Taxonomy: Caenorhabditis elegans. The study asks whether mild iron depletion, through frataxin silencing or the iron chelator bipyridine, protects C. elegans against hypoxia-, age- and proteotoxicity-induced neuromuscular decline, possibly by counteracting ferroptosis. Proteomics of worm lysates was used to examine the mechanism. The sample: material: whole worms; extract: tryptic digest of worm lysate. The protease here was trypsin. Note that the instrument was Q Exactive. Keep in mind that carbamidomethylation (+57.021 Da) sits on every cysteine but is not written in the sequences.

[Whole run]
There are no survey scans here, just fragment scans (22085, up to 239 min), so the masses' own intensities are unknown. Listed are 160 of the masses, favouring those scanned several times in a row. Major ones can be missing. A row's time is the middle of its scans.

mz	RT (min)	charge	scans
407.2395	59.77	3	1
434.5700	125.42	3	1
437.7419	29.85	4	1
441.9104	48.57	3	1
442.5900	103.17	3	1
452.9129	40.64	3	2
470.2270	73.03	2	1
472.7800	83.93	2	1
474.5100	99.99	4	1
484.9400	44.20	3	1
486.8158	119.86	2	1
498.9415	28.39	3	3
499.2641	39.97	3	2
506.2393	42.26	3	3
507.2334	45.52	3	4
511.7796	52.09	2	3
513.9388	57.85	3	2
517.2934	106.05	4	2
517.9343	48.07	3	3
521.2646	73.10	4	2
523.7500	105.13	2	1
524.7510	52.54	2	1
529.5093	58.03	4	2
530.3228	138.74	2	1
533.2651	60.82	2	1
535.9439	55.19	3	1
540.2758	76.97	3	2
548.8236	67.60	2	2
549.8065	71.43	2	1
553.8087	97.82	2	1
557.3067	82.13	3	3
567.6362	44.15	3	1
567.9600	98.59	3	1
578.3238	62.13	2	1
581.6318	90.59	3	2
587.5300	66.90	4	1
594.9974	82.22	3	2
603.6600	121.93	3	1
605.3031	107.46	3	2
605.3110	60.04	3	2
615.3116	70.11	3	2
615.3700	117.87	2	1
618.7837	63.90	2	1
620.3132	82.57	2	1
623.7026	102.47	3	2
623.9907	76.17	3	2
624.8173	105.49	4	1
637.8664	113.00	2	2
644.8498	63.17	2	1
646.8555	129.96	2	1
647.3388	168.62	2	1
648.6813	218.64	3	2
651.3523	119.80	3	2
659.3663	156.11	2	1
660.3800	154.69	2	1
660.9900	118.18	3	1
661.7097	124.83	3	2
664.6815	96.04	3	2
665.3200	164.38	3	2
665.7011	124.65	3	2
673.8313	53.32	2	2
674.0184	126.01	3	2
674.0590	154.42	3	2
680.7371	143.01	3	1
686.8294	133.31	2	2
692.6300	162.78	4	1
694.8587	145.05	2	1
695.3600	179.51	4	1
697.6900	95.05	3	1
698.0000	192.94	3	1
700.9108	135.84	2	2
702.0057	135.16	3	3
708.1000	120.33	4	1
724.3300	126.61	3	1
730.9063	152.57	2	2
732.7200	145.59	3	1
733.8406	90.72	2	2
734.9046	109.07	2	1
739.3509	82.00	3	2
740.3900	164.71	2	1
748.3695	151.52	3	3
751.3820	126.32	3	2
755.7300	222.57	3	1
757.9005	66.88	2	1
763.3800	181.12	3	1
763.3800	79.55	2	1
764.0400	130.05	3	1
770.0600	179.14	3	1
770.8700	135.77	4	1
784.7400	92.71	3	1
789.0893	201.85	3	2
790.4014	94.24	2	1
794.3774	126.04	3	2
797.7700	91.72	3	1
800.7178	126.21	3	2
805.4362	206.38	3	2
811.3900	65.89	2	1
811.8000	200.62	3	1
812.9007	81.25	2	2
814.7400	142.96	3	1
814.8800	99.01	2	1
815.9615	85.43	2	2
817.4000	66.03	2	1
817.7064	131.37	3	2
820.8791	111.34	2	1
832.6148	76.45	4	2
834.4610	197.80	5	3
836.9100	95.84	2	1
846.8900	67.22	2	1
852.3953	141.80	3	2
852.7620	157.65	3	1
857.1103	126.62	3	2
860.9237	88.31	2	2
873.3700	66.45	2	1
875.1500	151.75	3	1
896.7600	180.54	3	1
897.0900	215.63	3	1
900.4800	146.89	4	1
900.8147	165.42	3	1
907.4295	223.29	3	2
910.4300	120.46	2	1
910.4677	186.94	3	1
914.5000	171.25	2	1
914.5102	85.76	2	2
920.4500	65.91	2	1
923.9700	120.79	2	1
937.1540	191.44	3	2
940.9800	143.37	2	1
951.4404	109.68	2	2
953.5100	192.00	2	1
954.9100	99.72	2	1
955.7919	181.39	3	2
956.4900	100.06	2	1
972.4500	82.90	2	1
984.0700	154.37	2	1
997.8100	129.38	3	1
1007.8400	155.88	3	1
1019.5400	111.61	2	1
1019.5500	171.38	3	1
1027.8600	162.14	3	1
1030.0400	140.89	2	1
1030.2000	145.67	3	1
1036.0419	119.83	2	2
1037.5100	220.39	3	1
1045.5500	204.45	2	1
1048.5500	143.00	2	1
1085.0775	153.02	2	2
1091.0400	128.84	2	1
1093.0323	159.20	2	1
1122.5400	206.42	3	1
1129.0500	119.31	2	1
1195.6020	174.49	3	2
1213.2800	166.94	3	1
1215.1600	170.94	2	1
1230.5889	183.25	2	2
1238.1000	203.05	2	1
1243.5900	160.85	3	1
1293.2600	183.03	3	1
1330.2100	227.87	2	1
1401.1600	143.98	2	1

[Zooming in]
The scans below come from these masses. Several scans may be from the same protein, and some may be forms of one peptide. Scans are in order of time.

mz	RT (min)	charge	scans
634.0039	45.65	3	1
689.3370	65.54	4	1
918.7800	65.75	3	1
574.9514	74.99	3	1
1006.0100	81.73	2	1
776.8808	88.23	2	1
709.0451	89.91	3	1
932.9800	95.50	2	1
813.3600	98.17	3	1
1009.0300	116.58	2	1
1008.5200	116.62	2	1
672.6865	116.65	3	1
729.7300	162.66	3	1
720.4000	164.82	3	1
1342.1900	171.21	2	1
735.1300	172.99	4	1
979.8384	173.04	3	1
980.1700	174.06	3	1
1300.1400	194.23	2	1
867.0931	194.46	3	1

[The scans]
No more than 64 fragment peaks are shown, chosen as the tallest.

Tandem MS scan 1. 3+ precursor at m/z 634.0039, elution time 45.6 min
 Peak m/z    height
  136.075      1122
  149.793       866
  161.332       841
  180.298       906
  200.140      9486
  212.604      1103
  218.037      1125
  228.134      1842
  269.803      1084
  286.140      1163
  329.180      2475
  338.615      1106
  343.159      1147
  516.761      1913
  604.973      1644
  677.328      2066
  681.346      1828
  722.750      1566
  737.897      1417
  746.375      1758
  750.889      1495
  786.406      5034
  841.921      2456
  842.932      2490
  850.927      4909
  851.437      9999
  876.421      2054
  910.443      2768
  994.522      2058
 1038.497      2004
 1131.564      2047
Interpretation: AKEAGVNVHYQINETVK (prob. 0.90)
From: Adenosine kinase (adk-1, Q93934)
Annotated peaks: 994.522 = y8 | 1131.564 = y9 | 750.889 = y13++ | 786.406 = y14++ | 850.927 = y15++ | 200.140 = b2 | 329.180 = b3 | 841.921 = y15-H2O++ | 228.134 = internal IN | 136.075 = Imm-Y

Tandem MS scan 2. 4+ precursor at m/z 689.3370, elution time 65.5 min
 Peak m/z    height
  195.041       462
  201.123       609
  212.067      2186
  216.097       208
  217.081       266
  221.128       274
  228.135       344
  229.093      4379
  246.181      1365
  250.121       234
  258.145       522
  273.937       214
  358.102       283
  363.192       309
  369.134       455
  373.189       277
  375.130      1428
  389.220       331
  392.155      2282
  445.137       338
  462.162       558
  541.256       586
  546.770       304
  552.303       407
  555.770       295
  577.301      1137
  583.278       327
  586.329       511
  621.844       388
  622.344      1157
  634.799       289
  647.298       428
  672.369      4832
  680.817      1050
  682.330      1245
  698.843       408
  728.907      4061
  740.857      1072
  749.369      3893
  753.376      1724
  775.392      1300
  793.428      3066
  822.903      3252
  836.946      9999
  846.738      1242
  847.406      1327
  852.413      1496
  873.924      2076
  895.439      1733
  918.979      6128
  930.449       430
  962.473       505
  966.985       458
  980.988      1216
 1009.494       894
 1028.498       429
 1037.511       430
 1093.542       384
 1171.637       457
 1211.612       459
Interpretation: SLCAHLAAANTFTQDHLQKEENQK (prob. 0.99)
From: Adenosine kinase (adk-1, Q93934)
Annotated peaks: 647.298 = y5 | 775.392 = y6 | 577.301 = y9++ | 698.843 = y11++ | 749.369 = y12++ | 822.903 = y13++ | 930.449 = y15++ | 1093.542 = y19++ | 201.123 = b2 | 682.330 = b6 | 753.376 = b7 | 895.439 = b9 | 1009.494 = b10 | 555.770 = b11++ | 258.145 = y2-NH3 | 740.857 = y12-NH3++ | 1028.498 = y18-NH3++ | 546.770 = b11-H2O++ | 369.134 = internal CAH

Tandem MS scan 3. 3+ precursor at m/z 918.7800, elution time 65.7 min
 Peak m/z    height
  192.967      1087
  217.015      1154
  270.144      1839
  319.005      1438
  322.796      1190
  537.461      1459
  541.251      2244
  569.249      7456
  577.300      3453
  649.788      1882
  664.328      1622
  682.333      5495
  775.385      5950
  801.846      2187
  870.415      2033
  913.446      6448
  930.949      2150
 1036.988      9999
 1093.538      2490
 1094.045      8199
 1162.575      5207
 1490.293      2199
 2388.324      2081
Same neutral mass as scan 2, in a different charge state and at about the same time. The peaks in common include scan 2's b6, y6, y9++ and y19++.
Interpretation: SLCAHLAAANTFTQDHLQKEENQK (prob. 0.60)
From: Adenosine kinase (adk-1, Q93934), if the peptide is right
Annotated peaks: 775.385 = y6 | 577.300 = y9++ | 1036.988 = y18++ | 1093.538 = y19++ | 569.249 = b5 | 682.333 = b6 | 664.328 = b6-H2O | 541.251 = a5

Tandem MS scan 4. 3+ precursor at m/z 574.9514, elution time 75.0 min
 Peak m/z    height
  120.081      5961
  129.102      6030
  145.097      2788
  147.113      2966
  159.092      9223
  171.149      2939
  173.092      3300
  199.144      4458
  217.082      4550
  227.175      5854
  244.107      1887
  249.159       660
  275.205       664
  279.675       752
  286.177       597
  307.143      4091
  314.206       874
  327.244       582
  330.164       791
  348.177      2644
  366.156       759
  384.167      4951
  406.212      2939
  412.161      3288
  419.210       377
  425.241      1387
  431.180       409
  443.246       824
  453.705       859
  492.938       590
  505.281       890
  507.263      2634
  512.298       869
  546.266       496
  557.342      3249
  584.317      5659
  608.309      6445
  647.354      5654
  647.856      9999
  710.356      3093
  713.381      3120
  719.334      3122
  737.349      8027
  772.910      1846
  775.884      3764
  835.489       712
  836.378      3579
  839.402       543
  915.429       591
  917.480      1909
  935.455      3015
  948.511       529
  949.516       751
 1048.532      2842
Interpretation: ATMDAGKLVSDEVVCK (prob. 0.99)
From: Adenylate kinase (let-754, P34346)
Annotated peaks: 147.113 = y1 | 307.143 = y2 | 406.212 = y3 | 505.281 = y4 | 836.378 = y7 | 935.455 = y8 | 1048.532 = y9 | 710.356 = y13++ | 775.884 = y14++ | 173.092 = b2 | 129.102 = y1-H2O | 145.097 = a2 | 431.180 = internal VSDE

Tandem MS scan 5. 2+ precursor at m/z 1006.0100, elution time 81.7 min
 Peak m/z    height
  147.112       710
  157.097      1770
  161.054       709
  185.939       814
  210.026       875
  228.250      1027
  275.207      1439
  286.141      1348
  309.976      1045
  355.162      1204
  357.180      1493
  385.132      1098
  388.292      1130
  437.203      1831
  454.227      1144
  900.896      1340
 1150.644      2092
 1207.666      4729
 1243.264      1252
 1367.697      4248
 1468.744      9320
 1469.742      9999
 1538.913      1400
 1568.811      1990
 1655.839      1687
Interpretation: GVEASVTCGSYAAQEIIKK (prob. 0.99)
From: Adenosine kinase (adk-1, Q93934)
Annotated peaks: 147.112 = y1 | 275.207 = y2 | 388.292 = y3 | 1150.644 = y10 | 1207.666 = y11 | 1367.697 = y12 | 1468.744 = y13 | 157.097 = b2 | 286.141 = b3 | 357.180 = b4 | 1469.742 = y13 isotope

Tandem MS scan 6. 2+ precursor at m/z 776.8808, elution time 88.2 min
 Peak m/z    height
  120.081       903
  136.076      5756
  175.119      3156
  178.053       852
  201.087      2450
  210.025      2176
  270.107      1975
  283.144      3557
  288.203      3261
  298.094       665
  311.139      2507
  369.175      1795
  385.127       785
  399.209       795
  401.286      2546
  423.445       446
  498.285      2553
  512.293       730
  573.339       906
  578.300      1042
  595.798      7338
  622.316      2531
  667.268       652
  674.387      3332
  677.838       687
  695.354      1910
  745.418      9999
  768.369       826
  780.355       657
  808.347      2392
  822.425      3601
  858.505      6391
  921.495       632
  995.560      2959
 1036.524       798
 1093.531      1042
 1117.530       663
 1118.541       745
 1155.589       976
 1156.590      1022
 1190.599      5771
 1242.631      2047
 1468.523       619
Interpretation: YFSCHLATGDLLR (prob. 0.99)
From: Adenylate kinase (let-754, P34346)
Annotated peaks: 175.119 = y1 | 288.203 = y2 | 401.286 = y3 | 573.339 = y5 | 674.387 = y6 | 745.418 = y7 | 858.505 = y8 | 995.560 = y9 | 498.285 = y9++ | 1155.589 = y10 | 578.300 = y10++ | 1242.631 = y11 | 695.354 = y12++ | 311.139 = b2 | 808.347 = b6 | 283.144 = a2 | 768.369 = precursor-NH3++ | 298.094 = internal CH | 385.127 = internal SCH | 120.081 = Imm-F | 136.076 = Imm-Y | 1156.590 = y10 isotope

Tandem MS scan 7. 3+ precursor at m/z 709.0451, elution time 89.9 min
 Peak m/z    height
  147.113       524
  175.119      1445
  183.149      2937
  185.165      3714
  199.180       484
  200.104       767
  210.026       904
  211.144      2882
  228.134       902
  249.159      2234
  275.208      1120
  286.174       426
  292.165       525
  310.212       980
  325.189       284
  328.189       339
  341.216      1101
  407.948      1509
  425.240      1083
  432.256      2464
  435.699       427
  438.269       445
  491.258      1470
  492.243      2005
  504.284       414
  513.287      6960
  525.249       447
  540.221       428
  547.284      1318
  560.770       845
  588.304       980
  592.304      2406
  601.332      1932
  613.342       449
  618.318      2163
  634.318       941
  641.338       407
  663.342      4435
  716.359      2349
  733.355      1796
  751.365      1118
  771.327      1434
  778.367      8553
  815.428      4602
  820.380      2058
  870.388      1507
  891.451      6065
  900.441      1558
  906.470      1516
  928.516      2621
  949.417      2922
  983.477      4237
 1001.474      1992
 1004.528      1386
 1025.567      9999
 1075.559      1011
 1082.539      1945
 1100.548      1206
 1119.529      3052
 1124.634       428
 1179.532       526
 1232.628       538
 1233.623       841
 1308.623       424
Interpretation: LVQYHQMTVPLVDYYKK (prob. 0.99)
From: Adenylate kinase (let-754, P34346)
Annotated peaks: 147.113 = y1 | 275.208 = y2 | 438.269 = y3 | 601.332 = y4 | 716.359 = y5 | 815.428 = y6 | 928.516 = y7 | 1025.567 = y8 | 513.287 = y8++ | 1124.634 = y9 | 613.342 = y10++ | 341.216 = b3 | 504.284 = b4 | 641.338 = b5 | 900.441 = b7 | 1001.474 = b8 | 1100.548 = b9 | 983.477 = b8-H2O | 492.243 = b8-H2O++ | 1082.539 = b9-H2O | 185.165 = a2 | 183.149 = internal PL-CO | 211.144 = internal PL | 228.134 = internal VQ | 292.165 = internal YK | 310.212 = internal VPL | 425.240 = internal PLVD | 588.304 = internal PLVDY | 751.365 = internal PLVDYY
Probably mixed in: AAGATIVHDITEESDADGSIR, charge 3, m/z 710.01; its peaks: 175.119 = y1 | 200.104 = b3 | 432.256 = y4 | 547.284 = y5 | 618.318 = y6 | 820.380 = y8 | 949.417 = y9

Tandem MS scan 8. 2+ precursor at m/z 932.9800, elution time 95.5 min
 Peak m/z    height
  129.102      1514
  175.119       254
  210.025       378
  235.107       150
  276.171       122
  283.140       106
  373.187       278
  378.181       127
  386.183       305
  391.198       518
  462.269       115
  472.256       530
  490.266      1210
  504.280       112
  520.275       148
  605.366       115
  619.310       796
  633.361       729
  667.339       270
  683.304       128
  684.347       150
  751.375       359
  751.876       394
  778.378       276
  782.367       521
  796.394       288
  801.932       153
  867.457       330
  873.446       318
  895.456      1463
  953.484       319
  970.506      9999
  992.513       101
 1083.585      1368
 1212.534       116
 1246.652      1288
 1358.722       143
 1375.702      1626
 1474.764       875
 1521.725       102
Interpretation: DFKVEYIPGGAAQNSLR (prob. 0.99)
From: Adenosine kinase (adk-1, Q93934)
Annotated peaks: 175.119 = y1 | 873.446 = y9 | 970.506 = y10 | 1083.585 = y11 | 1246.652 = y12 | 1375.702 = y13 | 1474.764 = y14 | 801.932 = y15++ | 391.198 = b3 | 490.266 = b4 | 619.310 = b5 | 782.367 = b6 | 895.456 = b7 | 992.513 = b8 | 953.484 = y10-NH3 | 373.187 = b3-H2O | 472.256 = b4-H2O | 235.107 = a2 | 462.269 = a4 | 867.457 = a7 | 276.171 = internal FK | 283.140 = internal PGGA | 504.280 = internal FKVE | 520.275 = internal KVEY

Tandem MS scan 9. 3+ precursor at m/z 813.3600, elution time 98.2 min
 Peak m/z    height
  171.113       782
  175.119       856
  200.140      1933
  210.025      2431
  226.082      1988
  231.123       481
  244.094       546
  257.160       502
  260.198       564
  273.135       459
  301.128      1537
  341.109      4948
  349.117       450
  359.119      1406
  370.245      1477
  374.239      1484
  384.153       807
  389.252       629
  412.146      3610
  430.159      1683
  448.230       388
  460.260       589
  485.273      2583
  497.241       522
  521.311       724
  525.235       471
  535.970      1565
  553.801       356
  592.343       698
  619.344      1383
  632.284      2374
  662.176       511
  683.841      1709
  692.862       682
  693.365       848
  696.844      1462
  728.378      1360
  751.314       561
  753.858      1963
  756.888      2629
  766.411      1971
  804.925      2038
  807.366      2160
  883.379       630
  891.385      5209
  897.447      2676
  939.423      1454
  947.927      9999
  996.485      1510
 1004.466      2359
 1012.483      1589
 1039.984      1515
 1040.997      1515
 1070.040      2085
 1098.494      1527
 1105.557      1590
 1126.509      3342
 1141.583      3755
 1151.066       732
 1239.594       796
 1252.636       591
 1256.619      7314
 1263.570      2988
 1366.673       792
Interpretation: ENDAILCDDKHNDMFTELTR isolated at M+1 (prob. 0.99)
From: Adenosine kinase (adk-1, Q93934)
Annotated peaks: 175.119 = y1 | 389.252 = y3 | 619.344 = y5 | 766.411 = y6 | 897.447 = y7 | 1012.483 = y8 | 1126.509 = y9 | 1263.570 = y10 | 632.284 = y10++ | 753.858 = y12++ | 891.385 = y14++ | 947.927 = y15++ | 1004.466 = y16++ | 1039.984 = y17++ | 244.094 = b2 | 359.119 = b3 | 430.159 = b4 | 939.423 = y15-NH3++ | 226.082 = b2-H2O | 341.109 = b3-H2O | 412.146 = b4-H2O | 525.235 = b5-H2O | 807.366 = precursor-NH3+++

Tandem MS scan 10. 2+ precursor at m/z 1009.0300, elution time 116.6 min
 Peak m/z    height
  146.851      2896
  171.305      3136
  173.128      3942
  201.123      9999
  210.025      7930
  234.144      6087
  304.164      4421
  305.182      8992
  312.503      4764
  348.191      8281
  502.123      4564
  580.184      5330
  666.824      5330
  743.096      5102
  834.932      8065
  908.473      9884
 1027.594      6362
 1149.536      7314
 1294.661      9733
Interpretation: TVFFGAVGKDQYGDLLASK isolated at M+1 (prob. 0.90)
From: Adenosine kinase (adk-1, Q93934)
Annotated peaks: 234.144 = y2 | 305.182 = y3 | 1294.661 = y12 | 834.932 = y16++ | 908.473 = y17++ | 201.123 = b2 | 348.191 = b3 | 173.128 = a2

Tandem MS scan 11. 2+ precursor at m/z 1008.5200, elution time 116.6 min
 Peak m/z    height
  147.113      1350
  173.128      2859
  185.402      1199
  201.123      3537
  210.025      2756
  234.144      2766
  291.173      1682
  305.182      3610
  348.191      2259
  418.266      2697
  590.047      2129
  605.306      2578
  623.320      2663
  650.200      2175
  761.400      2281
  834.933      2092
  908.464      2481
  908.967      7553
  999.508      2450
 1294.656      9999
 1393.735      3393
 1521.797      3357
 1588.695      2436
Interpretation: TVFFGAVGKDQYGDLLASK (prob. 0.99)
From: Adenosine kinase (adk-1, Q93934)
Annotated peaks: 147.113 = y1 | 234.144 = y2 | 305.182 = y3 | 418.266 = y4 | 1294.656 = y12 | 1393.735 = y13 | 1521.797 = y15 | 761.400 = y15++ | 834.933 = y16++ | 908.464 = y17++ | 201.123 = b2 | 348.191 = b3 | 623.320 = b6 | 605.306 = b6-H2O | 173.128 = a2 | 999.508 = precursor-H2O++

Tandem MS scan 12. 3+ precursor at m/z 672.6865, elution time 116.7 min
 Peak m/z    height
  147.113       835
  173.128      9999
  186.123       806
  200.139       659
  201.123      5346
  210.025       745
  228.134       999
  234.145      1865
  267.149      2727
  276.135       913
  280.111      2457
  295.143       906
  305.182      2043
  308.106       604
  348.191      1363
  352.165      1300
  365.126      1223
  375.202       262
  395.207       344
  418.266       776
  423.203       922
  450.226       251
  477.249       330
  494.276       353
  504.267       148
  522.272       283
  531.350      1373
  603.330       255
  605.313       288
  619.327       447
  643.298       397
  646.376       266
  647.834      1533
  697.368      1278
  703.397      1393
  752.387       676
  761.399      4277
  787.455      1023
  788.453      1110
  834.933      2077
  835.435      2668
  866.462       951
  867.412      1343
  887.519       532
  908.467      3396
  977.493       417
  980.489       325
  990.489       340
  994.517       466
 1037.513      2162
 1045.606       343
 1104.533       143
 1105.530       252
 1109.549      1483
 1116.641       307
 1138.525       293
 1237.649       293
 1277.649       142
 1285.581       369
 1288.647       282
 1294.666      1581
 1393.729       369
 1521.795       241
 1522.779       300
The same neutral mass as scan 11, in a different charge state and at about the same time. Recurring here: scan 11's y3, y4, y12, y13, y15, y15++, y16++ and y17++.
Interpretation: TVFFGAVGKDQYGDLLASK (prob. 0.99)
From: Adenosine kinase (adk-1, Q93934)
Annotated peaks: 147.113 = y1 | 234.145 = y2 | 305.182 = y3 | 418.266 = y4 | 531.350 = y5 | 646.376 = y6 | 703.397 = y7 | 866.462 = y8 | 994.517 = y9 | 1109.549 = y10 | 1237.649 = y11 | 619.327 = y11++ | 1294.666 = y12 | 647.834 = y12++ | 1393.729 = y13 | 697.368 = y13++ | 1521.795 = y15 | 761.399 = y15++ | 834.933 = y16++ | 908.467 = y17++ | 201.123 = b2 | 348.191 = b3 | 977.493 = y9-NH3 | 752.387 = y15-H2O++ | 477.249 = b4-H2O | 605.313 = b6-H2O | 173.128 = a2 | 186.123 = internal GK | 228.134 = internal GAV | 267.149 = internal FF-CO | 276.135 = internal FGA | 295.143 = internal FF | 352.165 = internal FFG | 375.202 = internal FGAV | 423.203 = internal FFGA | 835.435 = y16++ isotope

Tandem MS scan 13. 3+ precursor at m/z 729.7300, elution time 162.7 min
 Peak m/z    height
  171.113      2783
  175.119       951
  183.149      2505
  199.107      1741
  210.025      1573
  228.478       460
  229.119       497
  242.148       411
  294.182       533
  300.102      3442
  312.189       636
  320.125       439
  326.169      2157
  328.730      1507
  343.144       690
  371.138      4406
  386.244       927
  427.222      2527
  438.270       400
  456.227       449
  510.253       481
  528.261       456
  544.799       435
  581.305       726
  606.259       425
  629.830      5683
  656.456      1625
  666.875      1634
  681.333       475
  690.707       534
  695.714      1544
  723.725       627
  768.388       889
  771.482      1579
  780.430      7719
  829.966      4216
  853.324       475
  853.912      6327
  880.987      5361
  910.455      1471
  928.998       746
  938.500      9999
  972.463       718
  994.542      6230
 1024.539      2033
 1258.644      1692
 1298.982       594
Interpretation: TPLDTVVEFNIADDLLVRR isolated at M+1 (prob. 0.85)
From: Adenylate kinase (let-754, P34346)
Annotated peaks: 175.119 = y1 | 656.456 = y5 | 328.730 = y5++ | 771.482 = y6 | 386.244 = y6++ | 780.430 = y13++ | 829.966 = y14++ | 994.542 = y17++ | 695.714 = y18+++ | 199.107 = b2 | 312.189 = b3 | 427.222 = b4 | 528.261 = b5 | 928.998 = y16-H2O++ | 294.182 = b3-H2O | 510.253 = b5-H2O | 171.113 = a2 | 723.725 = precursor-NH3+++ | 326.169 = internal PLD

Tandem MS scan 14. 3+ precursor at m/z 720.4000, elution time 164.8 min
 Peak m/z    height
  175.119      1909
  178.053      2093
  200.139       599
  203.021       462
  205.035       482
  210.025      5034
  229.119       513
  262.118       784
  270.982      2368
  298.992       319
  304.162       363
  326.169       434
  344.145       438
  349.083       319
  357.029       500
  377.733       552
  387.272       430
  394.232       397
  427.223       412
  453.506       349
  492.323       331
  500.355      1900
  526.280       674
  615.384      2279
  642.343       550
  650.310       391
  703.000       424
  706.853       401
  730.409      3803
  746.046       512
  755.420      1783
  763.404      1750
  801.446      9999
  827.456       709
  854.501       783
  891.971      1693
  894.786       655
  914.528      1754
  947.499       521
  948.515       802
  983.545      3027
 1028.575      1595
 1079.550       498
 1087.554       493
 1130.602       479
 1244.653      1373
Interpretation: KTPLDTVVEFNIADDLLVR isolated at M+1 (prob. 0.99)
From: Adenylate kinase (let-754, P34346)
Annotated peaks: 175.119 = y1 | 387.272 = y3 | 500.355 = y4 | 615.384 = y5 | 730.409 = y6 | 801.446 = y7 | 914.528 = y8 | 1028.575 = y9 | 755.420 = b7 | 854.501 = b8 | 983.545 = b9 | 1130.602 = b10 | 1244.653 = b11 | 763.404 = b14-H2O++ | 229.119 = internal LD | 262.118 = internal FN | 326.169 = internal PLD | 344.145 = internal DDL

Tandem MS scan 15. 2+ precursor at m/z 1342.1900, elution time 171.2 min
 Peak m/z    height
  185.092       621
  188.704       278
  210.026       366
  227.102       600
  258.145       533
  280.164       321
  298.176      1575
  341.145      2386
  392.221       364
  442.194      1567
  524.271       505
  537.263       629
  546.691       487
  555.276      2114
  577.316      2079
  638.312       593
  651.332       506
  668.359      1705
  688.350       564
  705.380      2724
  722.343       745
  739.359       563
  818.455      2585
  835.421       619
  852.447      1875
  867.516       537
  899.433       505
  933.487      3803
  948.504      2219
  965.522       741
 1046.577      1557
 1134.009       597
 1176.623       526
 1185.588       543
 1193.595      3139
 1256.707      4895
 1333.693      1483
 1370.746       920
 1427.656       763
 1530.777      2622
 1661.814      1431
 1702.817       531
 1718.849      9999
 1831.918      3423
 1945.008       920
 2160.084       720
Interpretation: SPLPENTLIGMCNPLLDIQTTVEK (prob. 0.99)
From: Adenosine kinase (adk-1, Q93934)
Annotated peaks: 577.316 = y5 | 705.380 = y6 | 818.455 = y7 | 933.487 = y8 | 1046.577 = y9 | 1256.707 = y11 | 1370.746 = y12 | 1530.777 = y13 | 1661.814 = y14 | 1718.849 = y15 | 1831.918 = y16 | 1945.008 = y17 | 2160.084 = y19 | 1193.595 = y21++ | 185.092 = b2 | 298.176 = b3 | 524.271 = b5 | 638.312 = b6 | 739.359 = b7 | 852.447 = b8 | 965.522 = b9 | 1427.656 = b13 | 258.145 = y2-H2O | 688.350 = y6-NH3 | 280.164 = b3-H2O | 722.343 = b7-NH3 | 835.421 = b8-NH3 | 948.504 = b9-NH3 | 227.102 = internal PE | 341.145 = internal PEN | 442.194 = internal PENT | 555.276 = internal PENTL | 668.359 = internal PENTLI

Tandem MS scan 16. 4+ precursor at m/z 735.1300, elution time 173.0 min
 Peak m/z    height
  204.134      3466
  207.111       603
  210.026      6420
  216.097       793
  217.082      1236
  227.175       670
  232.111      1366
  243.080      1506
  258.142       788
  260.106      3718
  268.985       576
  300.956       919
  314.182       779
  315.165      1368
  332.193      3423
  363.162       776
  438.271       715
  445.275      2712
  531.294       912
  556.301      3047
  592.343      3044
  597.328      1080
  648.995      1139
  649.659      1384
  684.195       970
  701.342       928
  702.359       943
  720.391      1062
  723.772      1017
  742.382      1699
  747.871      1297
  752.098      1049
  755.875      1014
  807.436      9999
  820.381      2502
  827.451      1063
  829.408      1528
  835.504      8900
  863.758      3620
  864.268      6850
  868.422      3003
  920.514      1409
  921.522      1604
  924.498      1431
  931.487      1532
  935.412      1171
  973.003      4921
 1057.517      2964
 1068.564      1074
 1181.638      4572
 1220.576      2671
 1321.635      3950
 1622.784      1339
Interpretation: LPKEEIVDTNGAGDAFVGGFLSQFIQGK (prob. 0.90)
From: Adenosine kinase (adk-1, Q93934)
Annotated peaks: 204.134 = y2 | 332.193 = y3 | 445.275 = y4 | 592.343 = y5 | 720.391 = y6 | 807.436 = y7 | 920.514 = y8 | 1181.638 = y11 | 597.328 = b5 | 924.498 = b8 | 755.875 = b15++ | 829.408 = b16++ | 314.182 = y3-H2O | 315.165 = y3-NH3 | 1057.517 = b21-NH3++ | 921.522 = y8 isotope

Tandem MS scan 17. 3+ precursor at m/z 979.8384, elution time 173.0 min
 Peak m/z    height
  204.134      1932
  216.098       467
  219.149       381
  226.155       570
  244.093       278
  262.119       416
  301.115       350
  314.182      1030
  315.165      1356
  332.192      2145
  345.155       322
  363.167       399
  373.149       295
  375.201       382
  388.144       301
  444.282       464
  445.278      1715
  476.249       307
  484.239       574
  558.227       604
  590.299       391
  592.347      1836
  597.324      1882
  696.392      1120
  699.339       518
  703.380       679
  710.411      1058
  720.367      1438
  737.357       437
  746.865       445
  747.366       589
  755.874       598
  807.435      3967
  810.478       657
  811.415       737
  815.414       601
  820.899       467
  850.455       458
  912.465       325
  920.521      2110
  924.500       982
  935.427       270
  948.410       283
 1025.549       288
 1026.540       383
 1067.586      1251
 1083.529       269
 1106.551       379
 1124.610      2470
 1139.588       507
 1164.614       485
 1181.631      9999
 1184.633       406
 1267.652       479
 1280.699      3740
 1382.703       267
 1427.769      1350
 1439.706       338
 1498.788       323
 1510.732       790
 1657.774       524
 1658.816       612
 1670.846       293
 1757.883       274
Same neutral mass as scan 16, at another charge and at about the same time. Shared peaks include scan 16's b15++, y2, y3, y4, y5, y7, y8 and y11.
Interpretation: LPKEEIVDTNGAGDAFVGGFLSQFIQGK (prob. 0.99)
From: Adenosine kinase (adk-1, Q93934)
Annotated peaks: 204.134 = y2 | 332.192 = y3 | 445.278 = y4 | 592.347 = y5 | 807.435 = y7 | 920.521 = y8 | 1067.586 = y9 | 1124.610 = y10 | 1181.631 = y11 | 1280.699 = y12 | 1427.769 = y13 | 1498.788 = y14 | 1670.846 = y16 | 597.324 = b5 | 710.411 = b6 | 924.500 = b8 | 1025.549 = b9 | 1139.588 = b10 | 1267.652 = b12 | 1439.706 = b14 | 1510.732 = b15 | 755.874 = b15++ | 314.182 = y3-H2O | 315.165 = y3-NH3 | 703.380 = y6-NH3 | 1164.614 = y11-NH3 | 590.299 = b11-NH3++ | 746.865 = b15-H2O++ | 747.366 = b15-NH3++ | 820.899 = b16-NH3++ | 216.098 = internal TN | 226.155 = internal PK | 244.093 = internal AGD | 262.119 = internal GGF | 301.115 = internal GAGD | 345.155 = internal SQF-H2O | 363.167 = internal SQF | 375.201 = internal AFVG | 388.144 = internal DTNG | 476.249 = internal FLSQ | 484.239 = internal PKEE | 696.392 = internal PKEEIV

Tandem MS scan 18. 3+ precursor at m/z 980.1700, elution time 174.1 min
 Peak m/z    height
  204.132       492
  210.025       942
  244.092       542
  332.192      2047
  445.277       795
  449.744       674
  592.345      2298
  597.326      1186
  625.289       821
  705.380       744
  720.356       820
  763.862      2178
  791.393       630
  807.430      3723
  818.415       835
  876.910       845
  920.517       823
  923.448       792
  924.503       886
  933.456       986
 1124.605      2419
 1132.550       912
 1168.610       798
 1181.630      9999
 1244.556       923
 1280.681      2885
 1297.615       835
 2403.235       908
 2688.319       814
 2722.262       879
Interpretation: LPKEEIVDTNGAGDAFVGGFLSQFIQGK isolated at M+1 (prob. 0.70); alternatively LPKEEIVDTN[+0.9840]GAGDAFVGGFLSQFIQGK (prob. 0.20)
The extra dalton could be deamidation or an isotope peak.
From: Adenosine kinase (adk-1, Q93934)
Annotated peaks, taking the likeliest candidate: 204.132 = y2 | 332.192 = y3 | 445.277 = y4 | 592.345 = y5 | 807.430 = y7 | 920.517 = y8 | 1124.605 = y10 | 1181.630 = y11 | 1280.681 = y12 | 597.326 = b5 | 924.503 = b8 | 720.356 = b14++ | 705.380 = y13-H2O++ | 244.092 = internal AGD

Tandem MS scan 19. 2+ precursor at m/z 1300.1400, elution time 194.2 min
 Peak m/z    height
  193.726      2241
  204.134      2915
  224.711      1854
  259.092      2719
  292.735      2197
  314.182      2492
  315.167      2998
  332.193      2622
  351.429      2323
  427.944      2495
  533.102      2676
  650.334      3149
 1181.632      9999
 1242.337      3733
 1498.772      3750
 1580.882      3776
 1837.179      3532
Relative to scan 16, the neutral mass is about 338.23 Da lighter. Shared peaks include scan 16's y2, y3 and y11.
Interpretation: EEIVDTNGAGDAFVGGFLSQFIQGK (prob. 0.60)
From: Adenosine kinase (adk-1, Q93934), if the peptide is right
Annotated peaks: 204.134 = y2 | 332.193 = y3 | 1181.632 = y11 | 259.092 = b2 | 314.182 = y3-H2O | 315.167 = y3-NH3

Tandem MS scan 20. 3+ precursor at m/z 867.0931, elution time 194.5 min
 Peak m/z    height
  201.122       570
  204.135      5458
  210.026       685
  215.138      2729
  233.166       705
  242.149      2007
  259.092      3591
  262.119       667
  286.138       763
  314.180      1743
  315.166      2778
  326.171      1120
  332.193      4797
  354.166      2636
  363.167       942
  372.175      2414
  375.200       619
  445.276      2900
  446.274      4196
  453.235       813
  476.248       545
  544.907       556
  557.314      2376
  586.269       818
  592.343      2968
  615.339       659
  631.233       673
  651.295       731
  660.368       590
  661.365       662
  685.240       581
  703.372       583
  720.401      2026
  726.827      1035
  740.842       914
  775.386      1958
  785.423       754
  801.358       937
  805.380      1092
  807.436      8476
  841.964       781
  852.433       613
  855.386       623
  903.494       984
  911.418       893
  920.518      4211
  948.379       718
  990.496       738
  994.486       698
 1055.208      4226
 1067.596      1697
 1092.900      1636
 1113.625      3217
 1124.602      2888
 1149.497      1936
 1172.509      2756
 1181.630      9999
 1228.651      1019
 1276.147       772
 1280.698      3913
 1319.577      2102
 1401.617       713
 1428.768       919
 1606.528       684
Compared with scan 16, the neutral mass is about 338.23 Da lighter. Recurring here: that scan's y2, y3, y4, y5, y6, y7, y8 and y11. Shifted by that mass: scan 16's b5 to 259.092 (b2 here), b8 to 586.269 (b5 here).
Interpretation: EEIVDTNGAGDAFVGGFLSQFIQGK (prob. 0.99)
From: Adenosine kinase (adk-1, Q93934)
Annotated peaks: 204.135 = y2 | 332.193 = y3 | 445.276 = y4 | 592.343 = y5 | 720.401 = y6 | 807.436 = y7 | 920.518 = y8 | 1067.596 = y9 | 1124.602 = y10 | 1181.630 = y11 | 1280.698 = y12 | 259.092 = b2 | 372.175 = b3 | 586.269 = b5 | 801.358 = b7 | 1172.509 = b12 | 1319.577 = b13 | 314.180 = y3-H2O | 315.166 = y3-NH3 | 703.372 = y6-NH3 | 903.494 = y8-NH3 | 354.166 = b3-H2O | 453.235 = b4-H2O | 911.418 = b9-H2O | 1401.617 = b14-NH3 | 201.122 = internal LS | 242.149 = internal IQ | 262.119 = internal GGF | 363.167 = internal SQF | 375.200 = internal AFVG | 476.248 = internal FLSQ

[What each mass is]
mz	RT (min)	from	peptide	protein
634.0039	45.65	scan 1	AKEAGVNVHYQINETVK	adk-1
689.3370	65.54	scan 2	SLCAHLAAANTFTQDHLQKEENQK	adk-1
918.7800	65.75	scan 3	SLCAHLAAANTFTQDHLQKEENQK (uncertain)	adk-1, if the peptide is right
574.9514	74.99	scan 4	ATMDAGKLVSDEVVCK	let-754
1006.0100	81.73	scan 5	GVEASVTCGSYAAQEIIKK	adk-1
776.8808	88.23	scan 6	YFSCHLATGDLLR	let-754
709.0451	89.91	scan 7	LVQYHQMTVPLVDYYKK	let-754
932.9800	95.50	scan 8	DFKVEYIPGGAAQNSLR	adk-1
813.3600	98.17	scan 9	ENDAILCDDKHNDMFTELTR isolated at M+1	adk-1
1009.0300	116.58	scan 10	TVFFGAVGKDQYGDLLASK isolated at M+1	adk-1
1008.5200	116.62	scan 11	TVFFGAVGKDQYGDLLASK	adk-1
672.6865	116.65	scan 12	TVFFGAVGKDQYGDLLASK	adk-1
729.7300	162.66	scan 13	TPLDTVVEFNIADDLLVRR isolated at M+1	let-754
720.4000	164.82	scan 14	KTPLDTVVEFNIADDLLVR isolated at M+1	let-754
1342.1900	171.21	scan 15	SPLPENTLIGMCNPLLDIQTTVEK	adk-1
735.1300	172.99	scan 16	LPKEEIVDTNGAGDAFVGGFLSQFIQGK	adk-1
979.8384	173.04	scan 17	LPKEEIVDTNGAGDAFVGGFLSQFIQGK	adk-1
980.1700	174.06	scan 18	LPKEEIVDTNGAGDAFVGGFLSQFIQGK isolated at M+1 (uncertain)	adk-1
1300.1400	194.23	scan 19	EEIVDTNGAGDAFVGGFLSQFIQGK (uncertain)	adk-1, if the peptide is right
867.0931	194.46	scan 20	EEIVDTNGAGDAFVGGFLSQFIQGK	adk-1

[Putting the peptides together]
- Scans 1, 2, 5, 8, 9, 10, 11, 12, 15, 16, 17, 18 and 20: 9 peptides of Adenosine kinase (adk-1, Q93934). These scans cover residues 2-25, 35-71, 83-118, 132-155 and 284-330 of its 342 residues. Scans 3 and 19 may belong here too.
- Scans 4, 6, 7, 13 and 14: 5 peptides of Adenylate kinase (let-754, P34346). These scans cover residues 50-62, 77-92, 130-149 and 198-214 of its 251 residues.